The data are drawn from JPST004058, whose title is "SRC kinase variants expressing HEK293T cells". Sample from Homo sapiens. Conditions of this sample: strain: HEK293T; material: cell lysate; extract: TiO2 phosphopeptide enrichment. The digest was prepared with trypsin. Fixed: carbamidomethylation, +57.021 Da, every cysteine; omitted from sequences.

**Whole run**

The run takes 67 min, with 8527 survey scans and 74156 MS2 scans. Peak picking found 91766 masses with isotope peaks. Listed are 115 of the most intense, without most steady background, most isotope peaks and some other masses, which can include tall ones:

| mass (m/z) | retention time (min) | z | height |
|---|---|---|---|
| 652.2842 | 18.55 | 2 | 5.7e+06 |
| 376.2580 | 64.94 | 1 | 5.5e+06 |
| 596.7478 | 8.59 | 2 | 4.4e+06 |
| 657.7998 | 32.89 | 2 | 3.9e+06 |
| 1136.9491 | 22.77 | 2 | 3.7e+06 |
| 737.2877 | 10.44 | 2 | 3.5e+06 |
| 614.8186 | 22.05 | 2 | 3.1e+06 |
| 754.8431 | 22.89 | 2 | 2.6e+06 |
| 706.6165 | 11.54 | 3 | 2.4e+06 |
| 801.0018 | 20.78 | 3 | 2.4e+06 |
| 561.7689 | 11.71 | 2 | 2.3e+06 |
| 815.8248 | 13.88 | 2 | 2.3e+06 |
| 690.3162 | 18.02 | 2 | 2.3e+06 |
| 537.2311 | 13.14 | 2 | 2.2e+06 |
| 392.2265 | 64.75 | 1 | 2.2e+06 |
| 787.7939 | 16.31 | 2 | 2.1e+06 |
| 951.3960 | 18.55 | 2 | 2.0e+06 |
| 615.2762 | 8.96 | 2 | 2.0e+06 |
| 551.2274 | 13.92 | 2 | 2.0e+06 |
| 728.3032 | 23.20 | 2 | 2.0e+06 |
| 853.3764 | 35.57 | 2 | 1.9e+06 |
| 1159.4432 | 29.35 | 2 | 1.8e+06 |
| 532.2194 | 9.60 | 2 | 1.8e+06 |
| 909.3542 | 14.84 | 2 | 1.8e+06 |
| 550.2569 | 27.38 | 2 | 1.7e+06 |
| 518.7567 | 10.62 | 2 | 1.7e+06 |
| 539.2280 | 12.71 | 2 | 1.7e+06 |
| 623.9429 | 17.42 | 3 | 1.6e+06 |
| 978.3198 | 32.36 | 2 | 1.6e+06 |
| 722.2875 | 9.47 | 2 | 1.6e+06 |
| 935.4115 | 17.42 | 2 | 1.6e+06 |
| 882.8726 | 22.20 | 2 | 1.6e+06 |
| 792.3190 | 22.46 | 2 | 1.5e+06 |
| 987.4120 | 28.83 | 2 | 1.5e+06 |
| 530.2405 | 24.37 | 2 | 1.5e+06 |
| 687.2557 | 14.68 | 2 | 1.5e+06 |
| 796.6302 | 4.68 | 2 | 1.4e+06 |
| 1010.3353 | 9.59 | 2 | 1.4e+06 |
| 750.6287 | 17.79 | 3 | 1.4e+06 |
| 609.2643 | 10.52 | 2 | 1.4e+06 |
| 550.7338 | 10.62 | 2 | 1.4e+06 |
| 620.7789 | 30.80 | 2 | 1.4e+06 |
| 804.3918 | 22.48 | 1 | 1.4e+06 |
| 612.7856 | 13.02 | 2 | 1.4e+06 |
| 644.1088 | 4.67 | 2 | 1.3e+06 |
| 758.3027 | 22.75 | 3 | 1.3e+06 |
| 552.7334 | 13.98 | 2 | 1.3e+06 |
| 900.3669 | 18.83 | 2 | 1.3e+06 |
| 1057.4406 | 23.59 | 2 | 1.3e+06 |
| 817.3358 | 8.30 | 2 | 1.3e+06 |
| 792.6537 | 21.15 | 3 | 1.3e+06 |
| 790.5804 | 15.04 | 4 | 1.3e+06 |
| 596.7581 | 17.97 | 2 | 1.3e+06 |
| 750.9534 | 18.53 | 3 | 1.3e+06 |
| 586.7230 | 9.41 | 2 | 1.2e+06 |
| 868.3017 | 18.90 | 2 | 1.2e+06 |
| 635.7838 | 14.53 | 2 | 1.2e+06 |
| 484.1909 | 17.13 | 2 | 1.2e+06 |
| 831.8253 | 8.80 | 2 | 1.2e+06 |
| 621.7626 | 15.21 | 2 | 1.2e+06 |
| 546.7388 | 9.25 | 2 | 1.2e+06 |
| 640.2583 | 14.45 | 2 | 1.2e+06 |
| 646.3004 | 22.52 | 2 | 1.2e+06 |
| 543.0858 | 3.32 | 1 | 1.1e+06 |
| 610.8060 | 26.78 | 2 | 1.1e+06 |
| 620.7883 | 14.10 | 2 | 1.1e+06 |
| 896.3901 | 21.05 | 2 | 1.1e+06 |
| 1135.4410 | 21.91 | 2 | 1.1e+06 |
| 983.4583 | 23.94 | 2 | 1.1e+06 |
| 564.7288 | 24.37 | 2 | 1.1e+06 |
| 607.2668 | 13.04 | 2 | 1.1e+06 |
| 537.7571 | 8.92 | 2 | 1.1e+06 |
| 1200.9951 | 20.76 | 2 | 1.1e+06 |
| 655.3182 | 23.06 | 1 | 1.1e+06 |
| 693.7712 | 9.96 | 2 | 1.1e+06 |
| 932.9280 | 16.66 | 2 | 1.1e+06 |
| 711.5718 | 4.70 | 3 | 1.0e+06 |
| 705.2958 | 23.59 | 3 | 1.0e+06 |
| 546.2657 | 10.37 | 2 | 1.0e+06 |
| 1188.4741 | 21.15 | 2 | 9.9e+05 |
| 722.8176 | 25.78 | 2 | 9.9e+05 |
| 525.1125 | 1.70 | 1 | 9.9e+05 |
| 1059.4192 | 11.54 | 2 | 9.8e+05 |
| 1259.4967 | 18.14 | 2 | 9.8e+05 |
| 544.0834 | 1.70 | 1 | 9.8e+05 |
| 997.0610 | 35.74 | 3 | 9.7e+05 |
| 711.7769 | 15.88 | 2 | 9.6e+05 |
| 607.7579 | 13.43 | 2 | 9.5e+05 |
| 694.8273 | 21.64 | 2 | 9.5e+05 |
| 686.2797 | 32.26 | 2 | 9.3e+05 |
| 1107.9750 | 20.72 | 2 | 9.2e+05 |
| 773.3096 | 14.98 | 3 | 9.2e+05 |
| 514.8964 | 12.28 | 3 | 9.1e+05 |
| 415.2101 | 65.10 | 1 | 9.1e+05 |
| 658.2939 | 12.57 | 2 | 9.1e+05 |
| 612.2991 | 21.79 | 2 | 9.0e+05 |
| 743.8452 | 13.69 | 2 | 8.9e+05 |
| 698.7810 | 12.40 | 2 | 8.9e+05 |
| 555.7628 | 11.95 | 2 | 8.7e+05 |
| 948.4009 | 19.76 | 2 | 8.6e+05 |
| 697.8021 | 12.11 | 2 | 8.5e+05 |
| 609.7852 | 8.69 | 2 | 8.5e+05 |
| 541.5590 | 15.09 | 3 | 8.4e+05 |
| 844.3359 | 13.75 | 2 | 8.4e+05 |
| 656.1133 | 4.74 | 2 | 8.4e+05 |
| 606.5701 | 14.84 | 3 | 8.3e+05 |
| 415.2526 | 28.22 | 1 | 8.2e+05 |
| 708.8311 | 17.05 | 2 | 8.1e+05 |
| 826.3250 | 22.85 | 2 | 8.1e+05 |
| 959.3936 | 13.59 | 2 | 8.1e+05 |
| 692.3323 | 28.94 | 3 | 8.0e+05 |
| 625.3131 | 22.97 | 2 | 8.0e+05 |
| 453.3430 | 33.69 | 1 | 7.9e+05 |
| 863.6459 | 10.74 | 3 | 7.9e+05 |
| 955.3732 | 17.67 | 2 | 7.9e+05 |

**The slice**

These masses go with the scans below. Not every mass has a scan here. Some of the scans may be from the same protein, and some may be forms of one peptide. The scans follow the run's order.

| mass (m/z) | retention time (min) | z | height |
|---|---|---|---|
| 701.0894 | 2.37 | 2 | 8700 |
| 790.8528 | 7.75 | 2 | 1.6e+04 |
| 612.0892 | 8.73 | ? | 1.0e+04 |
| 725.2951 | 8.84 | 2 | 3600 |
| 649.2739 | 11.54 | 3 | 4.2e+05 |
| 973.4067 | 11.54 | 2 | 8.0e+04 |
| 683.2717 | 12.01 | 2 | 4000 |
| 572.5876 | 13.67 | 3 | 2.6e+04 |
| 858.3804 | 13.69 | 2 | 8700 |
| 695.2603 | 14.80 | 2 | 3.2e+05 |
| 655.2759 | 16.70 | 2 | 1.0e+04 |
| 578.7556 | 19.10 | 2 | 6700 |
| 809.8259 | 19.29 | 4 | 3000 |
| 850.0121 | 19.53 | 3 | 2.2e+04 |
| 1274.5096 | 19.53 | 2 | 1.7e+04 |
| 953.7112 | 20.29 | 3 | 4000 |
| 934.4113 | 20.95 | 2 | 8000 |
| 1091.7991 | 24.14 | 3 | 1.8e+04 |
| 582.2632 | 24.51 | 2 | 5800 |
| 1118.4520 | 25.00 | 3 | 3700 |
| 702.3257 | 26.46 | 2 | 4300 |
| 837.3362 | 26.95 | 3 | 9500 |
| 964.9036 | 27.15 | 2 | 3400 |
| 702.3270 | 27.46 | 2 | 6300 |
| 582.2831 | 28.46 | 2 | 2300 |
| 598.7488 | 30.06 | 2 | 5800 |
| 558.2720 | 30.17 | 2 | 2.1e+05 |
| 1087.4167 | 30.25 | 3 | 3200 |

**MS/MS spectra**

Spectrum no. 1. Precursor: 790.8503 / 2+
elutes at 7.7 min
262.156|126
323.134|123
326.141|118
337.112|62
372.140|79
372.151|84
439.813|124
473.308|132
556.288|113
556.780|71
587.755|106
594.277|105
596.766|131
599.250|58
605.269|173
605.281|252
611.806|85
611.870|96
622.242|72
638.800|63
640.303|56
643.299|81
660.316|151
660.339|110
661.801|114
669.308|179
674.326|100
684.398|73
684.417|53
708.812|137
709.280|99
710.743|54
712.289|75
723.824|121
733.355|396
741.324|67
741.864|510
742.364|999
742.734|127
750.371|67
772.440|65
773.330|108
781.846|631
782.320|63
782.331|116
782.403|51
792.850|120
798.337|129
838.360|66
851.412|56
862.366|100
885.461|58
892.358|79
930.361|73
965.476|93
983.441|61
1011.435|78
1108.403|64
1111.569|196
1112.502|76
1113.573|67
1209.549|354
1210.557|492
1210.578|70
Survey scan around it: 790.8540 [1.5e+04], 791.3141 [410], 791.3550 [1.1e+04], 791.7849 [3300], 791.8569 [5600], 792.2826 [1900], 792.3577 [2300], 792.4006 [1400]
Identified fragments:
473.308: y4
1112.502: y9
1209.549: y10
605.281: y10++
669.308: y11++
372.151: b3
712.289: b6
1108.403: b9
684.398: y6-H3PO4
1111.569: y10-H3PO4
556.288: y10-H3PO4++
596.766: y10-NH3++
709.280: b12-NH3++
741.864: p-H3PO4++
781.846: p-H2O++
782.331: p-NH3++
1210.557: y10 iso1
Leading candidate: ENQPENSQT(ph)PTKK
Chance of being right: 75%
Next best: ENQPENS(ph)QTPTKK 20%
Too few site-determining ions to place the modification firmly.
Source protein: Cell division cycle protein 20 homolog (CDC20, Q12834)

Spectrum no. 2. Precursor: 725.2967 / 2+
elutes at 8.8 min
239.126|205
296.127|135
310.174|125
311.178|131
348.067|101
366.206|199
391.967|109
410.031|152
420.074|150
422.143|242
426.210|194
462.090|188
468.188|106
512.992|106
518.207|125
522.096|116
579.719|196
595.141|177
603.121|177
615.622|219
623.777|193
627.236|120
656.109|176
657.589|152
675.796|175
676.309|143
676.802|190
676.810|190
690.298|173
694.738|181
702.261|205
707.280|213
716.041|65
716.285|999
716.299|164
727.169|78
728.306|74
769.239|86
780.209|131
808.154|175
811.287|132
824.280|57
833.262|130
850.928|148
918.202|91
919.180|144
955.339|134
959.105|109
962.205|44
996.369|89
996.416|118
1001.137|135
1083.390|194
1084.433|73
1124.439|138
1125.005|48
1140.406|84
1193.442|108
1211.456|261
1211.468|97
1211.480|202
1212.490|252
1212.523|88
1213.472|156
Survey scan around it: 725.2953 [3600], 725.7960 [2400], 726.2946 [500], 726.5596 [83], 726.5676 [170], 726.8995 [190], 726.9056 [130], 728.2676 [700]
Identified fragments:
310.174: y2
996.369: y9
1124.439: y10
1211.468: y11
811.287: b7
955.339: b9
1083.390: b10
1140.406: b11
1193.442: y11-H2O
676.309: p-H3PO4++
716.285: p-H2O++
676.810: p-H3PO4++ iso1
Leading candidate: THSQGGY(ph)GSQGYK
Chance of being right: 98%
Next best: none in contention
Source protein: Phenylalanine--tRNA ligase alpha subunit (FARSA, Q9Y285)

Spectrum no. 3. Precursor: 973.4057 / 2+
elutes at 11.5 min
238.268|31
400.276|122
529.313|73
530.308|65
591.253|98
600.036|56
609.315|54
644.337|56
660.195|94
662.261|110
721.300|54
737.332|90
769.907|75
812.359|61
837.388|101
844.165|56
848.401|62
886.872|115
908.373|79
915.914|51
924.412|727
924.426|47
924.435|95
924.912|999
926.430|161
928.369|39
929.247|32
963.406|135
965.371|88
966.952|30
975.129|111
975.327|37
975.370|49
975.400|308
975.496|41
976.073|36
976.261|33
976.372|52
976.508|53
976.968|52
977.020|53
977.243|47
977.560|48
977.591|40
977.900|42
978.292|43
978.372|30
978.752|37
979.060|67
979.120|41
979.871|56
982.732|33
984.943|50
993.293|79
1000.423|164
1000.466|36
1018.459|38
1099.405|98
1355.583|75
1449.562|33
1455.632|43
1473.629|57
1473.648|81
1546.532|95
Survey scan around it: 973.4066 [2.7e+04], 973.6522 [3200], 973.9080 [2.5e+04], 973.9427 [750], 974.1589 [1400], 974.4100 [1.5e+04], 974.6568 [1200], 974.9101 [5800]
Identified fragments:
529.313: y4
644.337: y5
591.253: b6
848.401: b8
1546.532: b14
1000.423: y9-H3PO4
1473.648: y13-H3PO4
737.332: y13-H3PO4++
837.388: y15-H3PO4++
924.412: p-H3PO4++
924.912: p-H3PO4++ iso1
Leading candidate: SSSISEEKGDS(ph)DDEKPR
Chance of being right: 85%
Next best: SSSIS(ph)EEKGDSDDEKPR 5%
Too few site-determining ions to place the modification firmly.
Source protein: Apoptotic chromatin condensation inducer in the nucleus (ACIN1, Q9UKV3)

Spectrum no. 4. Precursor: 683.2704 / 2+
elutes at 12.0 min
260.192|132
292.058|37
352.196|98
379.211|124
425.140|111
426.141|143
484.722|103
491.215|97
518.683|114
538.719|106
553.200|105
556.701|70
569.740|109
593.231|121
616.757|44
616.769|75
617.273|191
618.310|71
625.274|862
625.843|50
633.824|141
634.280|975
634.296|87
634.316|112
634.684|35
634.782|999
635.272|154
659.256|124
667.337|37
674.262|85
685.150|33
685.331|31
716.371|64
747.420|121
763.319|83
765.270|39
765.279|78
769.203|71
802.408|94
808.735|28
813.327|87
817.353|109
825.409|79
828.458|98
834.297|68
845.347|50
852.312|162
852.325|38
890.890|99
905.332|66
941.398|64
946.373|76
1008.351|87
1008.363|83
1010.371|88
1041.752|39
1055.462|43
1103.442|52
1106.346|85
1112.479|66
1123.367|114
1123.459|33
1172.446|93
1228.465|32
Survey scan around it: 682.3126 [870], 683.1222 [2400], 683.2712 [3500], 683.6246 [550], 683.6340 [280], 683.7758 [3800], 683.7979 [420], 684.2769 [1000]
Identified fragments:
260.192: y2
813.327: y7
941.398: y8
1228.465: y11
425.140: b4
553.200: b5
765.279: b7
852.312: b8
1106.346: b10
618.310: y6-H3PO4
834.297: b8-H2O
1008.363: b10-H3PO4
634.280: p-H3PO4++
674.262: p-H2O++
Leading candidate: HGDDQPDSSS(ph)LK
Chance of being right: 70%
Next best: HGDDQPDSS(ph)SLK 20%; HGDDQPDS(ph)SSLK 10%
Too few site-determining ions to place the modification firmly.
Source protein: Trafficking protein particle complex subunit 10 (TRAPPC10, P48553)

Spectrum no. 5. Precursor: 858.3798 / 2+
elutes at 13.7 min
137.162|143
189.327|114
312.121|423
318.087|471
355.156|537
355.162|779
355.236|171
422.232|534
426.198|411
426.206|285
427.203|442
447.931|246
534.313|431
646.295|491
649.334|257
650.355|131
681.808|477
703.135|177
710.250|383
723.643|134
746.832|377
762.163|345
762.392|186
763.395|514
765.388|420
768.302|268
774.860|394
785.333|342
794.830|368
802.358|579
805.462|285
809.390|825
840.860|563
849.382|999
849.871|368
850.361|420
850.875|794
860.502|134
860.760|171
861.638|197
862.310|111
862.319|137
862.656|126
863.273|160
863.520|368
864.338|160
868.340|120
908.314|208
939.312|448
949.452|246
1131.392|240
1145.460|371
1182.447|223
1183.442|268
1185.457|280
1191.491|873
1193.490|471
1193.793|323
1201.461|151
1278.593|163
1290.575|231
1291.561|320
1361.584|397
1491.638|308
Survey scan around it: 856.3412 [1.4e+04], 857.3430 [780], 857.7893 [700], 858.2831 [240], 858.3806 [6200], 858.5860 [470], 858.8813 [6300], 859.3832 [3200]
Identified fragments:
534.313: y4
649.334: y5
763.395: y6
1191.491: y9
1290.575: y10
1361.584: y11
355.162: b3
426.198: b4
768.302: b6
1182.447: b10
785.333: b13++
809.390: p-H3PO4++
849.382: p-H2O++
849.871: p-NH3++
1183.442: b10 iso1
Leading candidate: PQEAVY(ph)GQNDIHHK
Chance of being right: 99%
Next best: none in contention
Source protein: Ras GTPase-activating protein-binding protein 2 (G3BP2, Q9UN86)

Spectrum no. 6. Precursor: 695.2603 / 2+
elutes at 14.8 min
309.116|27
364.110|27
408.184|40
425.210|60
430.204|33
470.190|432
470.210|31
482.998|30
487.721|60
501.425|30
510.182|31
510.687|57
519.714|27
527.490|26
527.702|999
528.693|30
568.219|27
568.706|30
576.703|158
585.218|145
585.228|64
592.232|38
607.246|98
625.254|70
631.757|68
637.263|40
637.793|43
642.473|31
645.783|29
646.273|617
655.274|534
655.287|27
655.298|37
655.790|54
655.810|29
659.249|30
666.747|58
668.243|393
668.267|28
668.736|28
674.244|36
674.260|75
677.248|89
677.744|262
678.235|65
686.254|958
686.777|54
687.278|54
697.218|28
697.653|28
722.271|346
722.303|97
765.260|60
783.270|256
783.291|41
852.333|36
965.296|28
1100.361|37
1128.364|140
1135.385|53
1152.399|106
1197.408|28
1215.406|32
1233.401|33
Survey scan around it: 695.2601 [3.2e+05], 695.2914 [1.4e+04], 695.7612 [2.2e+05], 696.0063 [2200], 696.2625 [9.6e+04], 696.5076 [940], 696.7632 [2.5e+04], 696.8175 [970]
Identified fragments:
425.210: y3
668.243: y4
783.270: y5
470.190: y6++
527.702: y7++
585.218: y8++
666.747: y9++
607.246: b5
722.271: b6
965.296: b7
1128.364: b8
1215.406: b9
408.184: y3-NH3
765.260: y5-H2O
1152.399: y8-NH3
576.703: y8-NH3++
646.273: p-H3PO4++
686.254: p-H2O++
Leading candidate: GYDDRDY(ph)YSR
Chance of being right: 98%
Next best: none in contention
Source protein: Transformer-2 protein homolog beta (TRA2B, P62995)

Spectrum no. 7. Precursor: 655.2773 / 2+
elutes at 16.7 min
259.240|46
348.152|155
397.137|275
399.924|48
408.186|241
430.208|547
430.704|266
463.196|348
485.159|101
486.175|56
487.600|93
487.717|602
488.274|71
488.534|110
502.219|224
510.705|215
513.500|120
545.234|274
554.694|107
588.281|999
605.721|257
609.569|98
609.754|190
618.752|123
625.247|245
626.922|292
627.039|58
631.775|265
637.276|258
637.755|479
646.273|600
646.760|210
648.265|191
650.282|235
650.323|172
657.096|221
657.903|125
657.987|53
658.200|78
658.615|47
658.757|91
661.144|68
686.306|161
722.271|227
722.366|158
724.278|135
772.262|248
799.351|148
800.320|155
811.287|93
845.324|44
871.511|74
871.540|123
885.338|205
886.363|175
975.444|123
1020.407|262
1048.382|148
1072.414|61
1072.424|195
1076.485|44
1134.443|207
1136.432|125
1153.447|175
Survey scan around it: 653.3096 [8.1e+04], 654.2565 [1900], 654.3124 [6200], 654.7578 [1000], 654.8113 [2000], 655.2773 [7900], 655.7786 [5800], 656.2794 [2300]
Against scan 6, the neutral mass is about 79.97 Da lighter. Shared peaks include that scan's b6. Moved by the same mass, divided by the ion's charge: that scan's b7 to 885.338, b8 to 1048.382, y4 to 588.281, y6++ to 430.208, y7++ to 487.717.
Identified fragments:
588.281: y4
430.208: y6++
487.717: y7++
545.234: y8++
722.271: b6
885.338: b7
1048.382: b8
408.186: y3-NH3
1072.424: y8-NH3
1020.407: a8
646.273: p-H2O++
646.760: p-NH3++
Leading candidate: GYDDRDYYSR
Chance of being right: 99%
Next best: none in contention
Source protein: Transformer-2 protein homolog beta (TRA2B, P62995)

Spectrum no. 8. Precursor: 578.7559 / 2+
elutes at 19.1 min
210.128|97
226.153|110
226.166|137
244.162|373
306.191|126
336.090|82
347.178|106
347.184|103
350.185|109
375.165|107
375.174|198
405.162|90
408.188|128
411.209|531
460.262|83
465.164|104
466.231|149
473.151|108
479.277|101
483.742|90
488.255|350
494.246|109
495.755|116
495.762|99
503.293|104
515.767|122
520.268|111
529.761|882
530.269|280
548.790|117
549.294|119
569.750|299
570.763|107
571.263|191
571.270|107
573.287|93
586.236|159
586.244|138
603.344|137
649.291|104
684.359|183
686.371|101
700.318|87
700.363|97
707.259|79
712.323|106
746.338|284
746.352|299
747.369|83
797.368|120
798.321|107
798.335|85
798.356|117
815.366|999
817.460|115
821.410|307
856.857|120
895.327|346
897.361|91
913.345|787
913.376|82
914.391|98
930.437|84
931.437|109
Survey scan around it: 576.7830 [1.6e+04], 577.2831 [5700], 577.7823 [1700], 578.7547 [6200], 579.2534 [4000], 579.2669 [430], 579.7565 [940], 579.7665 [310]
Identified fragments:
244.162: y2
571.270: y5
684.359: y6
821.410: y7
411.209: y7++
336.090: b3
473.151: b4
586.236: b5
798.321: b7
913.345: b8
226.153: y2-H2O
375.174: b4-H3PO4
488.255: b5-H3PO4
815.366: b8-H3PO4
895.327: b8-H2O
408.188: b8-H3PO4++
529.761: p-H3PO4++
569.750: p-H2O++
Leading candidate: S(ph)PAHLPDDPK
Chance of being right: 99%
Next best: none in contention
Source protein: La-related protein 4B (LARP4B, Q92615)

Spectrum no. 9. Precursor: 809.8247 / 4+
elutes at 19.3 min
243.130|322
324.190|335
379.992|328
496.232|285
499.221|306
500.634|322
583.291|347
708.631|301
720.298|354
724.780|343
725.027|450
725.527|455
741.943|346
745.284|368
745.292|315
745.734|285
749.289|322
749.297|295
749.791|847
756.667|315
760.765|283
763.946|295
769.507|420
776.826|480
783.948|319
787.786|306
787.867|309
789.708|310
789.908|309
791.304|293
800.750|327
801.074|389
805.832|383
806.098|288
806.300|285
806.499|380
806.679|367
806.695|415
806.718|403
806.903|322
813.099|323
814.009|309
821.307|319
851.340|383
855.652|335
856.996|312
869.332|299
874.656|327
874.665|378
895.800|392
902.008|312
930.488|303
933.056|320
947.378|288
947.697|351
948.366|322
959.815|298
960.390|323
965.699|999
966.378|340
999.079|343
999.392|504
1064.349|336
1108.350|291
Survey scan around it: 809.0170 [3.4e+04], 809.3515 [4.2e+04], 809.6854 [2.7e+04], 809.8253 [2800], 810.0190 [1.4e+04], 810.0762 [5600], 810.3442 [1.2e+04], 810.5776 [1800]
Identified fragments:
583.291: y5
851.340: y7
966.378: y8
783.948: y21+++
855.652: y23+++
874.665: y24+++
965.699: y27+++
749.289: y28++++
243.130: b2
948.366: y8-H2O
499.221: y9-H3PO4++
791.304: y14-NH3++
324.190: b3-H2O
496.232: b5-H2O
947.378: b19-H2O++
Leading candidate: ELVGDTGSQEGDHEPSGSETEEDTS(ph)SSPHR
Chance of being right: 40%
Next best: ELVGDTGSQEGDHEPSGSETEEDT(ph)SSSPHR 20%; ELVGDTGSQEGDHEPSGSETEEDTSSS(ph)PHR 10%; ELVGDTGS(ph)QEGDHEPSGSETEEDTSSSPHR 5%; other 25%
Too few site-determining ions to place the modification firmly.
Source protein: Small integral membrane protein 13 (SMIM13, P0DJ93), if the peptide is right

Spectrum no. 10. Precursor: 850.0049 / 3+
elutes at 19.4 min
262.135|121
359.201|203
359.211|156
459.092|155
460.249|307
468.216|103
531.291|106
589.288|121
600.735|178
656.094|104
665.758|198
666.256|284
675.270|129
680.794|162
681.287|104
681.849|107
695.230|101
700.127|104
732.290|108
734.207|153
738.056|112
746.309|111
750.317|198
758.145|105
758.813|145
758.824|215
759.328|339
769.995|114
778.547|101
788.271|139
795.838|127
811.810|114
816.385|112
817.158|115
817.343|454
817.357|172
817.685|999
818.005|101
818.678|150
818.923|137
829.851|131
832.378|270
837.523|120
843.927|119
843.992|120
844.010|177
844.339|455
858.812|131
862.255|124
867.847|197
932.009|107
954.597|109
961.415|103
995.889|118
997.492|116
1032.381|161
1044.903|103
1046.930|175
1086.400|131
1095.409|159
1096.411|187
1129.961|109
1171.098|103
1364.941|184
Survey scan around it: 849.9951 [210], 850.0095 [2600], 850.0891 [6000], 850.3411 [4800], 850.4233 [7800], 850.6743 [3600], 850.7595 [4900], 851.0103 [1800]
Identified fragments:
359.201: y3
460.249: y4
589.288: y5
832.378: y7
961.415: y8
758.824: y13++
1032.381: b9
600.735: b11++
858.812: b15++
1095.409: b19++
666.256: y11-NH3++
750.317: y13-NH3++
680.794: b13-H3PO4++
995.889: b18-H3PO4++
1086.400: b19-H2O++
817.343: p-H3PO4+++
844.010: p-H2O+++
844.339: p-NH3+++
759.328: y13++ iso1
817.685: p-H3PO4+++ iso1
Leading candidate: AAKLS(ph)EGS(ph)QPAEEEEDQETPSR
Chance of being right: 90%
Next best: none in contention
Source protein: Apoptotic chromatin condensation inducer in the nucleus (ACIN1, Q9UKV3)

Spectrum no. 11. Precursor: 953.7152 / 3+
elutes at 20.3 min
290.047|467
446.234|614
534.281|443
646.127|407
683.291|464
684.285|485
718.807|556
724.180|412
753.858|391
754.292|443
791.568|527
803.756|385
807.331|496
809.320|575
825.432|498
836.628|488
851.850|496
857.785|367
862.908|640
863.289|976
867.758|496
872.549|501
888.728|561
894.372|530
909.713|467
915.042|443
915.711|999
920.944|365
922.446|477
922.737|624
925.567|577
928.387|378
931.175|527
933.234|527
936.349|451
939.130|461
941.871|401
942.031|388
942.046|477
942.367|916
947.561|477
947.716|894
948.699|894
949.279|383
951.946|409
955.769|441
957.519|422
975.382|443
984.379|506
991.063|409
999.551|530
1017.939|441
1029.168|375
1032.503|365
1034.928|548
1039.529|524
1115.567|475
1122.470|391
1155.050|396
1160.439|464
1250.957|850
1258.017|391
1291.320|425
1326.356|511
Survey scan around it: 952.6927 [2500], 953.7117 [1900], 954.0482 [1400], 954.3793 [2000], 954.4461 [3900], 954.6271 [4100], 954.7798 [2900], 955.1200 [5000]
Identified fragments:
446.234: y4
807.331: y7
894.372: y8
851.850: y15++
1250.957: b22++
1034.928: b19-H3PO4++
Leading candidate: ETDSLS(ph)DEVTHNSNQNNSNCSSPSR
Chance of being right: 40%
Next best: ETDS(ph)LSDEVTHNSNQNNSNCSSPSR 40%; ET(ph)DSLSDEVTHNSNQNNSNCSSPSR 10%; other 10%
Too few site-determining ions to place the modification firmly.
Source protein: Erbin (ERBIN, Q96RT1)

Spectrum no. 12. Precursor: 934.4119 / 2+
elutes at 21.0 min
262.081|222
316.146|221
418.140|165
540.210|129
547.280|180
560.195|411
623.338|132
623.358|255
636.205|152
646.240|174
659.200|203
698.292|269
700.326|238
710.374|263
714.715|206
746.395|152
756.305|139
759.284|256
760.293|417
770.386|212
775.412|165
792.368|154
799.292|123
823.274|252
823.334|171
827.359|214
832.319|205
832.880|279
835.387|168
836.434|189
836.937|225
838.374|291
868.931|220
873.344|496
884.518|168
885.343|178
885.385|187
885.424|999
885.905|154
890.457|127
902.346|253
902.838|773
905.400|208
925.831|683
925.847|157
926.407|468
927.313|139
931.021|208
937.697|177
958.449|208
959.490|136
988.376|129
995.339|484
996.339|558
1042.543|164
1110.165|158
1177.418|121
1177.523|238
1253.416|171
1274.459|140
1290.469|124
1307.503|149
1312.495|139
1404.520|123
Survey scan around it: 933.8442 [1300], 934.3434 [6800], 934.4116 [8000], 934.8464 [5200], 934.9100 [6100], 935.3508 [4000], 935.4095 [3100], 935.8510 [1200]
Identified fragments:
540.210: y4
698.292: y6
623.358: b7
958.449: b10
885.424: p-H3PO4++
Leading candidate: AGAPLGRS(ph)PAPDSAS(ph)PTR
Chance of being right: 35%
Next best: AGAPLGRS(ph)PAPDS(ph)ASPTR 20%; AGAPLGRS(ph)PAPDSASPT(ph)R 10%; other 35%
Too few site-determining ions to place the modification firmly.
Source protein: T-box transcription factor TBX2 (TBX2, Q13207), if the peptide is right

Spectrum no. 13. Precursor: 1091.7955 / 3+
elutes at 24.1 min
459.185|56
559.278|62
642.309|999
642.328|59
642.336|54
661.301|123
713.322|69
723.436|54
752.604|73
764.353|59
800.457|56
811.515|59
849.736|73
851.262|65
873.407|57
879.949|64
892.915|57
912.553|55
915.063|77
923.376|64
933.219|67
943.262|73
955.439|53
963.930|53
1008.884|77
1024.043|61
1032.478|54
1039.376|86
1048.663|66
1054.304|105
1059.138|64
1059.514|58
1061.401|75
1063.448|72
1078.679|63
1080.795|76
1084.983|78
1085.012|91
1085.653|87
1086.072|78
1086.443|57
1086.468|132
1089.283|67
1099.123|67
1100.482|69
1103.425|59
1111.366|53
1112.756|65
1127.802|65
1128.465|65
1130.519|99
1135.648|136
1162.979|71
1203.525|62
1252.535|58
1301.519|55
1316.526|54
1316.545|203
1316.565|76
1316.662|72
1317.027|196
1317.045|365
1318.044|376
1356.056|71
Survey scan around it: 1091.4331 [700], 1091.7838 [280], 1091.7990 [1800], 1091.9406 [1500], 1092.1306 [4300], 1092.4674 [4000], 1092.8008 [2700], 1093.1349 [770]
Identified fragments:
642.309: y6
1301.519: y23++
800.457: b8
873.407: b17++
1316.545: b24++
1252.535: y23-H3PO4++
1356.056: b25-H2O++
1059.138: p-H3PO4+++
Leading candidate: ITETGAVKPTGECSGEQS(ph)PDTNYEPPGEDK
Chance of being right: 25%
Next best: ITETGAVKPTGECSGEQSPDTNY(ph)EPPGEDK 15%; ITETGAVKPTGECSGEQSPDT(ph)NYEPPGEDK 15%; other 45%
Too few site-determining ions to place the modification firmly.
Source protein: Centromere protein F (CENPF, P49454), if the peptide is right

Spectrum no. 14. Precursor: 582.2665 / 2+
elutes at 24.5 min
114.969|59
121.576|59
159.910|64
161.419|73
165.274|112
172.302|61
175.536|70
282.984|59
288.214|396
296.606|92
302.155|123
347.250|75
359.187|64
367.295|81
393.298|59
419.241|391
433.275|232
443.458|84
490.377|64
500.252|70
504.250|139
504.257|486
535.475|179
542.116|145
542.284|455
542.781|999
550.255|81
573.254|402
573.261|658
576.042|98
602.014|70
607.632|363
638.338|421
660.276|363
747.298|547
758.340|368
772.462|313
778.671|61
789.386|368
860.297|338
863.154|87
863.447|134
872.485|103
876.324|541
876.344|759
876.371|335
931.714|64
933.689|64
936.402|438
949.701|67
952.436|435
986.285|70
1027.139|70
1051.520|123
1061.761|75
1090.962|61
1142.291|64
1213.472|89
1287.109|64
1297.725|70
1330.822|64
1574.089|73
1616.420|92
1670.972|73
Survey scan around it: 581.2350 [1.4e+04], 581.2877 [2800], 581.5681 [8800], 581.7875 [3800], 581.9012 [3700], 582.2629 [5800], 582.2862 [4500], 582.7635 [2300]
Identified fragments:
660.276: y4
936.402: y6
504.257: b4
747.298: b5
876.324: b6
573.261: p-H2O++
Leading candidate: RAFEY(ph)EIR
Chance of being right: 95%
Next best: none in contention
Source protein: Mitotic checkpoint serine/threonine-protein kinase BUB1 beta (BUB1B, O60566)

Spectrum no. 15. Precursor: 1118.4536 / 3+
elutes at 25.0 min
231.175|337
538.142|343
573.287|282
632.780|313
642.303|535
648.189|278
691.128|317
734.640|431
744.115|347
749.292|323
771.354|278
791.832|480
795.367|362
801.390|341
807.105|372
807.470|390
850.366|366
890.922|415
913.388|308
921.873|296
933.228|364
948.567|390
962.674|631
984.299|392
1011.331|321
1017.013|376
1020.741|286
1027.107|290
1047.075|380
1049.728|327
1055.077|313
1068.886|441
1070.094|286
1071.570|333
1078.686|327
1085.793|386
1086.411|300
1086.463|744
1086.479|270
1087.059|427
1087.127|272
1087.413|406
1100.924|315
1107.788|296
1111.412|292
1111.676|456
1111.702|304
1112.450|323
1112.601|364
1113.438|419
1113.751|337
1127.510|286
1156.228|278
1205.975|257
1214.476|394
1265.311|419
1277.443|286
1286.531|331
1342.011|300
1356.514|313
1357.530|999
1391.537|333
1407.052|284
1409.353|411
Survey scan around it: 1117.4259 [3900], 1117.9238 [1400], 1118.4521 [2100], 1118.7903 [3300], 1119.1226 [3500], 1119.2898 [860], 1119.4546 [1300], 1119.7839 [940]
Identified fragments:
642.303: y6
771.354: y7
1277.443: y22++
573.287: b6
1356.514: b24++
1085.793: p-H3PO4+++
1112.450: p-H2O+++
Leading candidate: ITETGAVKPTGECSGEQS(ph)PDTNY(ph)EPPGEDK
Chance of being right: 10%
Next best: ITETGAVKPTGECS(ph)GEQS(ph)PDTNYEPPGEDK 10%; ITETGAVKPTGECS(ph)GEQSPDTNY(ph)EPPGEDK 10%; ITETGAVKPT(ph)GECSGEQSPDTNY(ph)EPPGEDK 5%; other 65%
Too few site-determining ions to place the modification firmly.
Source protein: Centromere protein F (CENPF, P49454), if the peptide is right

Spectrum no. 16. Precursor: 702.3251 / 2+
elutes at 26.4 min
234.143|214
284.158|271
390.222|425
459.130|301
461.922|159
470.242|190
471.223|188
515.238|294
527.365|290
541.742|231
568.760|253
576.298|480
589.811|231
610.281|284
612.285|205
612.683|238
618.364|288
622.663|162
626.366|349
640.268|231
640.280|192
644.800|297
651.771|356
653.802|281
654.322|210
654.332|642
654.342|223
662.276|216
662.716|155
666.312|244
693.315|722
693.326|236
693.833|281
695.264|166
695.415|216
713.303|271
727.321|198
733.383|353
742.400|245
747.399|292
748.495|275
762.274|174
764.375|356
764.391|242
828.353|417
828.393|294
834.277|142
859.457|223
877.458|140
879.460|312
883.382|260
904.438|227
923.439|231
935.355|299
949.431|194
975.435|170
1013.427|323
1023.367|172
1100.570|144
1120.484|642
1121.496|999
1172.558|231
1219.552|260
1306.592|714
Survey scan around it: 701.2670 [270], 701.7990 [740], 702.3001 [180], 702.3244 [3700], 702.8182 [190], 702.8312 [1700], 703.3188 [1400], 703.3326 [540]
Identified fragments:
234.143: y2
576.298: y6
764.375: y8
877.458: y9
1120.484: y10
1219.552: y11
610.281: y11++
1306.592: y12
653.802: y12++
284.158: b3
640.280: b5
828.353: b7
859.457: y9-H2O
644.800: y12-H2O++
693.326: p-H2O++
693.833: p-H2O++ iso1
Leading candidate: PSVY(ph)LSTPSSASK
Chance of being right: 99%
Next best: none in contention
Source protein: CD2-associated protein (CD2AP, Q9Y5K6)

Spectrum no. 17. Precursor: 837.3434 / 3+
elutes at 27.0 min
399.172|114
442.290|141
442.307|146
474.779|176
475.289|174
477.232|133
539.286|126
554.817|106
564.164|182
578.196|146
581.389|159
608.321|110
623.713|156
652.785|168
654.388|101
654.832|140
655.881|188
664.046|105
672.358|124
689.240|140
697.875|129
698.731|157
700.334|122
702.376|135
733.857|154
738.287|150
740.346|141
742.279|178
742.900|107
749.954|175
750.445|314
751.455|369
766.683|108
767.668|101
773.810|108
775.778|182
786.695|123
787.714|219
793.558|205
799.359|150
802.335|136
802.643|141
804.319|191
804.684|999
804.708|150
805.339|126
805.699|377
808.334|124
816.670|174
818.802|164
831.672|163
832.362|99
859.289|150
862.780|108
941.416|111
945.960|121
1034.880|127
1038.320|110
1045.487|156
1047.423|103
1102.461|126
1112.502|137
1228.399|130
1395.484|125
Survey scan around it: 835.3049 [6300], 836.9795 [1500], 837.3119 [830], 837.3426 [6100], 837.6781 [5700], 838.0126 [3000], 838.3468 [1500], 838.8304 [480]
Identified fragments:
442.307: y4
750.445: y7
474.779: y9++
1047.423: y18++
808.334: y21+++
1038.320: b9
1395.484: b12
1034.880: b18++
1102.461: y19-H2O++
689.240: b12-H2O++
804.684: p-H3PO4+++
831.672: p-NH3+++
Leading candidate: SNSQSDS(ph)HDEEVS(ph)PTPPNPVVK
Chance of being right: 30%
Next best: SNSQS(ph)DSHDEEVS(ph)PTPPNPVVK 25%; S(ph)NSQSDSHDEEVS(ph)PTPPNPVVK 10%; SNSQSDSHDEEVS(ph)PT(ph)PPNPVVK 5%; other 30%
Too few site-determining ions to place the modification firmly.
Source protein: cAMP-dependent protein kinase type I-beta regulatory subunit (PRKAR1B, P31321), if the peptide is right

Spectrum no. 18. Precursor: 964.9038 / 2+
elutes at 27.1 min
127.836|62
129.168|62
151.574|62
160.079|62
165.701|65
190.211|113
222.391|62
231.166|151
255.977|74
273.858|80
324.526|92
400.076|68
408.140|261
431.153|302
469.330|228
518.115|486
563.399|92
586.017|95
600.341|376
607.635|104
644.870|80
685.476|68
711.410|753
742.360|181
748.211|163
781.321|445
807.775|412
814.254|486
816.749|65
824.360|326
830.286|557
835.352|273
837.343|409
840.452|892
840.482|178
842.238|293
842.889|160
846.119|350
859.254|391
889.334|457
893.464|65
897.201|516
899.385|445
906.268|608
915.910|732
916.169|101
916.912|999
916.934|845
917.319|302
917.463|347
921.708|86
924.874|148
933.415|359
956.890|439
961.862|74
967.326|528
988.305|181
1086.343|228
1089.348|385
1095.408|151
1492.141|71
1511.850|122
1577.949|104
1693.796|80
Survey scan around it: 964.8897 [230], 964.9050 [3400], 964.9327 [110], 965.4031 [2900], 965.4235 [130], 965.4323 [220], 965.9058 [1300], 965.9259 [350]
Identified fragments:
859.254: y7
988.305: y8
1089.348: y9
711.410: b6
840.452: b7
842.238: y7-NH3
915.910: p-H3PO4++
Leading candidate: RQLAELETEDGM(ox)QES(ph)P
Chance of being right: 85%
Next best: RQLAELET(ph)EDGM(ox)QESP 5%
Too few site-determining ions to place the modification firmly.
Source protein: Myotubularin-related protein 9 (MTMR9, Q96QG7)

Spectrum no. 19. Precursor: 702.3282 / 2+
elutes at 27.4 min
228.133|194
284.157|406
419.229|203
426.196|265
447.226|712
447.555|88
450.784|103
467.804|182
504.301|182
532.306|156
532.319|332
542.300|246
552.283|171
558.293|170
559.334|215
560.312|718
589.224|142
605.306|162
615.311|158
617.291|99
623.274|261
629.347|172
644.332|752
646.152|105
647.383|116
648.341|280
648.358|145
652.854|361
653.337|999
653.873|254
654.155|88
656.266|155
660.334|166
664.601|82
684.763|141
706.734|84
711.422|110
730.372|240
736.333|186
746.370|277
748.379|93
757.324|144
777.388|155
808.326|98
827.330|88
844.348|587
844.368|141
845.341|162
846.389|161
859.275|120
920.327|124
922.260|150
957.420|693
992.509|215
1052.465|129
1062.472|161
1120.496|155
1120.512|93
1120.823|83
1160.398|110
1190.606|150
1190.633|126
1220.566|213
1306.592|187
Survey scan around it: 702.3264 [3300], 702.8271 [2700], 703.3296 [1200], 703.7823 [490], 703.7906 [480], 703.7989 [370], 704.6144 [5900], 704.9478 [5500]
Identified fragments:
656.266: y6
757.324: y7
844.348: y8
957.420: y9
1120.496: y10
1306.592: y12
284.157: b3
447.226: b4
560.312: b5
748.379: b7
558.293: y6-H3PO4
746.370: y8-H3PO4
827.330: y8-NH3
542.300: b5-H2O
730.372: b7-H2O
419.229: a4
653.337: p-H3PO4++
Leading candidate: PSVYLSTPSSAS(ph)K
Chance of being right: 40%
Next best: PSVYLSTPSS(ph)ASK 35%; PSVYLSTPS(ph)SASK 25%
Too few site-determining ions to place the modification firmly.
Source protein: CD2-associated protein (CD2AP, Q9Y5K6)

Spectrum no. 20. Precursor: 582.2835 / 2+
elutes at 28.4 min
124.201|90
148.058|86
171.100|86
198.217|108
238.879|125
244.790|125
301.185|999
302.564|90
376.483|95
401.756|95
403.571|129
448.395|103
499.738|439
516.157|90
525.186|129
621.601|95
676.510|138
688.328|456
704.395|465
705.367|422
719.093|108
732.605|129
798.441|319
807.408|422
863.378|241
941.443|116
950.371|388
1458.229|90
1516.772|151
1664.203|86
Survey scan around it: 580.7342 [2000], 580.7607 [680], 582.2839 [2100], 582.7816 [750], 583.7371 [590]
Identified fragments: none
Leading candidate: none found

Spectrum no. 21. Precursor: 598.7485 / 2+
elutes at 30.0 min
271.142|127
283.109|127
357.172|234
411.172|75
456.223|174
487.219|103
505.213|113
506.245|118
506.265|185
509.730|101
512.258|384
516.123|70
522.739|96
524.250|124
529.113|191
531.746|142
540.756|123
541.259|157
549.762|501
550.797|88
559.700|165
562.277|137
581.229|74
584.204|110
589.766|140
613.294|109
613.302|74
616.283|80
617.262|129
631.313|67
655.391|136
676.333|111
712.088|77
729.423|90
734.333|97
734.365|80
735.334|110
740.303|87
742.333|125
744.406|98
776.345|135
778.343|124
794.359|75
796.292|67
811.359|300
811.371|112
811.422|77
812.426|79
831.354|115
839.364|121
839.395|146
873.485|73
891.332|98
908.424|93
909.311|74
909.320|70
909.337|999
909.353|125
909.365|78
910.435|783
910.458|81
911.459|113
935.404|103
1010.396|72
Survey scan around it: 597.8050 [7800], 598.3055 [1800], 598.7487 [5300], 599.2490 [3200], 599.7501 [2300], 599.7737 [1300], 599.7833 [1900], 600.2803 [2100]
Identified fragments:
512.258: y4
613.302: y5
742.333: y6
909.337: y7
584.204: b5
811.371: y7-H3PO4
891.332: y7-H2O
910.435: y8-H3PO4
506.245: y9-H3PO4++
357.172: b4-H3PO4
734.333: b7-H3PO4
549.762: p-H3PO4++
Leading candidate: STVS(ph)ETFMSK
Chance of being right: 90%
Next best: none in contention

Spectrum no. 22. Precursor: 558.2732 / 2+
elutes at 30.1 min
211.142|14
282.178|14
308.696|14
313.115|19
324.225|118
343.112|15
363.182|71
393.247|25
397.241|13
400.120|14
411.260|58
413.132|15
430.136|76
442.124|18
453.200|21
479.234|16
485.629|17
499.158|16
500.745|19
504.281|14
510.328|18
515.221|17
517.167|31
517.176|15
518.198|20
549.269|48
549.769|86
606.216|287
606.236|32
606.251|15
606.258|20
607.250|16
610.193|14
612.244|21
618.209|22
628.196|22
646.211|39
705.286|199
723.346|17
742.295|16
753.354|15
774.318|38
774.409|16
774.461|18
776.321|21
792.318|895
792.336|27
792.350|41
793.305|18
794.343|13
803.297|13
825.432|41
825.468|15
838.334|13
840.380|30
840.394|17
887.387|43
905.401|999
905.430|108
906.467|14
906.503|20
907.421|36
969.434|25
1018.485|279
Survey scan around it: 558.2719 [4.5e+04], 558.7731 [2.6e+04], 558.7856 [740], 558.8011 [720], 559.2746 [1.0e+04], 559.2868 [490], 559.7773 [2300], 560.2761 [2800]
Identified fragments:
363.182: y3
606.216: y4
705.286: y5
792.318: y6
905.401: y7
453.200: y7++
1018.485: y8
211.142: b2
324.225: b3
411.260: b4
510.328: b5
753.354: b6
840.394: b7
969.434: b8
887.387: y7-H2O
500.745: y8-H2O++
393.247: b4-H2O
549.269: p-H2O++
430.136: internal SVY(ph)
517.167: internal SVY(ph)S
Leading candidate: PLISVY(ph)SEK
Chance of being right: 99%
Next best: none in contention
Source protein: Large ribosomal subunit protein uL4 (RPL4, P36578)

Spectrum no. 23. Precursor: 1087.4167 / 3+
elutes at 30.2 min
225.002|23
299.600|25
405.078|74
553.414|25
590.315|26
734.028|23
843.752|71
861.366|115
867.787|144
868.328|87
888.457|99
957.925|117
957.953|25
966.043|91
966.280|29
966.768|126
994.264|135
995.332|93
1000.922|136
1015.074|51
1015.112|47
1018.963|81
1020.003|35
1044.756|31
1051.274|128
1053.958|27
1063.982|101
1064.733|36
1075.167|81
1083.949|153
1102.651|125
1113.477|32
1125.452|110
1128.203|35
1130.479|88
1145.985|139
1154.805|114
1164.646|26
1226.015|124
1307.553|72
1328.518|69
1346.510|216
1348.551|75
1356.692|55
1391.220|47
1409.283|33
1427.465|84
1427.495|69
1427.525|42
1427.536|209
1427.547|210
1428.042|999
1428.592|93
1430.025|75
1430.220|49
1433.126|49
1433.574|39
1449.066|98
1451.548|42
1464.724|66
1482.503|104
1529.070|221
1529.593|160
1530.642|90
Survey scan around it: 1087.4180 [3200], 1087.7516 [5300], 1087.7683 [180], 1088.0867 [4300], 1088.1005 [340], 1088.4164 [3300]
Identified fragments: none
Leading candidate: no reliable match

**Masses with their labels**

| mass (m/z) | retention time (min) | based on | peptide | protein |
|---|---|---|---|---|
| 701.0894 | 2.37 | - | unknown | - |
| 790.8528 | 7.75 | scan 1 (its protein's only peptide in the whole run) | ENQPENSQT(ph)PTKK (site uncertain) | CDC20 (rests on one peptide) |
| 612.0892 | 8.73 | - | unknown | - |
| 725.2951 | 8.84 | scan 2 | THSQGGY(ph)GSQGYK | FARSA |
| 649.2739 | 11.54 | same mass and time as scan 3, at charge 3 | SSSISEEKGDS(ph)DDEKPR (site uncertain) | ACIN1 |
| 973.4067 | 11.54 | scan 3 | SSSISEEKGDS(ph)DDEKPR (site uncertain) | ACIN1 |
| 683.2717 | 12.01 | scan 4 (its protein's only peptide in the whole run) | HGDDQPDSSS(ph)LK (site uncertain) | TRAPPC10 (rests on one peptide) |
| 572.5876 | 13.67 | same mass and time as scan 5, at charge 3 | PQEAVY(ph)GQNDIHHK | G3BP2 |
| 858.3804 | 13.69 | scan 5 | PQEAVY(ph)GQNDIHHK | G3BP2 |
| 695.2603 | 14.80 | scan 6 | GYDDRDY(ph)YSR | TRA2B |
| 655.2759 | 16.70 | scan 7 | GYDDRDYYSR | TRA2B |
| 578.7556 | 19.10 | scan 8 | S(ph)PAHLPDDPK | LARP4B |
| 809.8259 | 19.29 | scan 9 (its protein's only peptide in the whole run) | ELVGDTGSQEGDHEPSGSETEEDTS(ph)SSPHR (only a guess) | SMIM13, if the peptide is right (rests on one peptide) |
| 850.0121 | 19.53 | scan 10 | AAKLS(ph)EGS(ph)QPAEEEEDQETPSR | ACIN1 |
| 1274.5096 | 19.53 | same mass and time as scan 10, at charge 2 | AAKLS(ph)EGS(ph)QPAEEEEDQETPSR | ACIN1 |
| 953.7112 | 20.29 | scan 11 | ETDSLS(ph)DEVTHNSNQNNSNCSSPSR (site uncertain) | ERBIN |
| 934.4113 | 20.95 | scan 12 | AGAPLGRS(ph)PAPDSAS(ph)PTR (only a guess) | TBX2, if the peptide is right |
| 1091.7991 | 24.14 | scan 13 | ITETGAVKPTGECSGEQS(ph)PDTNYEPPGEDK (only a guess) | CENPF, if the peptide is right |
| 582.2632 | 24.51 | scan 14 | RAFEY(ph)EIR | BUB1B |
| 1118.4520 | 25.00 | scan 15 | ITETGAVKPTGECSGEQS(ph)PDTNY(ph)EPPGEDK (only a guess) | CENPF, if the peptide is right |
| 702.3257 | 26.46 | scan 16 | PSVY(ph)LSTPSSASK | CD2AP |
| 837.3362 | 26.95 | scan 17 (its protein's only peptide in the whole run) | SNSQSDS(ph)HDEEVS(ph)PTPPNPVVK (only a guess) | PRKAR1B, if the peptide is right (rests on one peptide) |
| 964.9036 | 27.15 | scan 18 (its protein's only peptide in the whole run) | RQLAELETEDGM(ox)QES(ph)P (site uncertain) | MTMR9 (rests on one peptide) |
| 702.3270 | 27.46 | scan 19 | PSVYLSTPSSAS(ph)K (site uncertain) | CD2AP |
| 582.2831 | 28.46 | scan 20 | unknown | - |
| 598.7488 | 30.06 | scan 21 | STVS(ph)ETFMSK | - |
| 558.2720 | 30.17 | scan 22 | PLISVY(ph)SEK | RPL4 |
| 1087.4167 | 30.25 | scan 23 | unknown | - |

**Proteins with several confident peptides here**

- Scans 3 and 10: 2 peptides of Apoptotic chromatin condensation inducer in the nucleus (ACIN1, Q9UKV3). These scans cover residues 206-222 and 236-257 of its 1341 residues.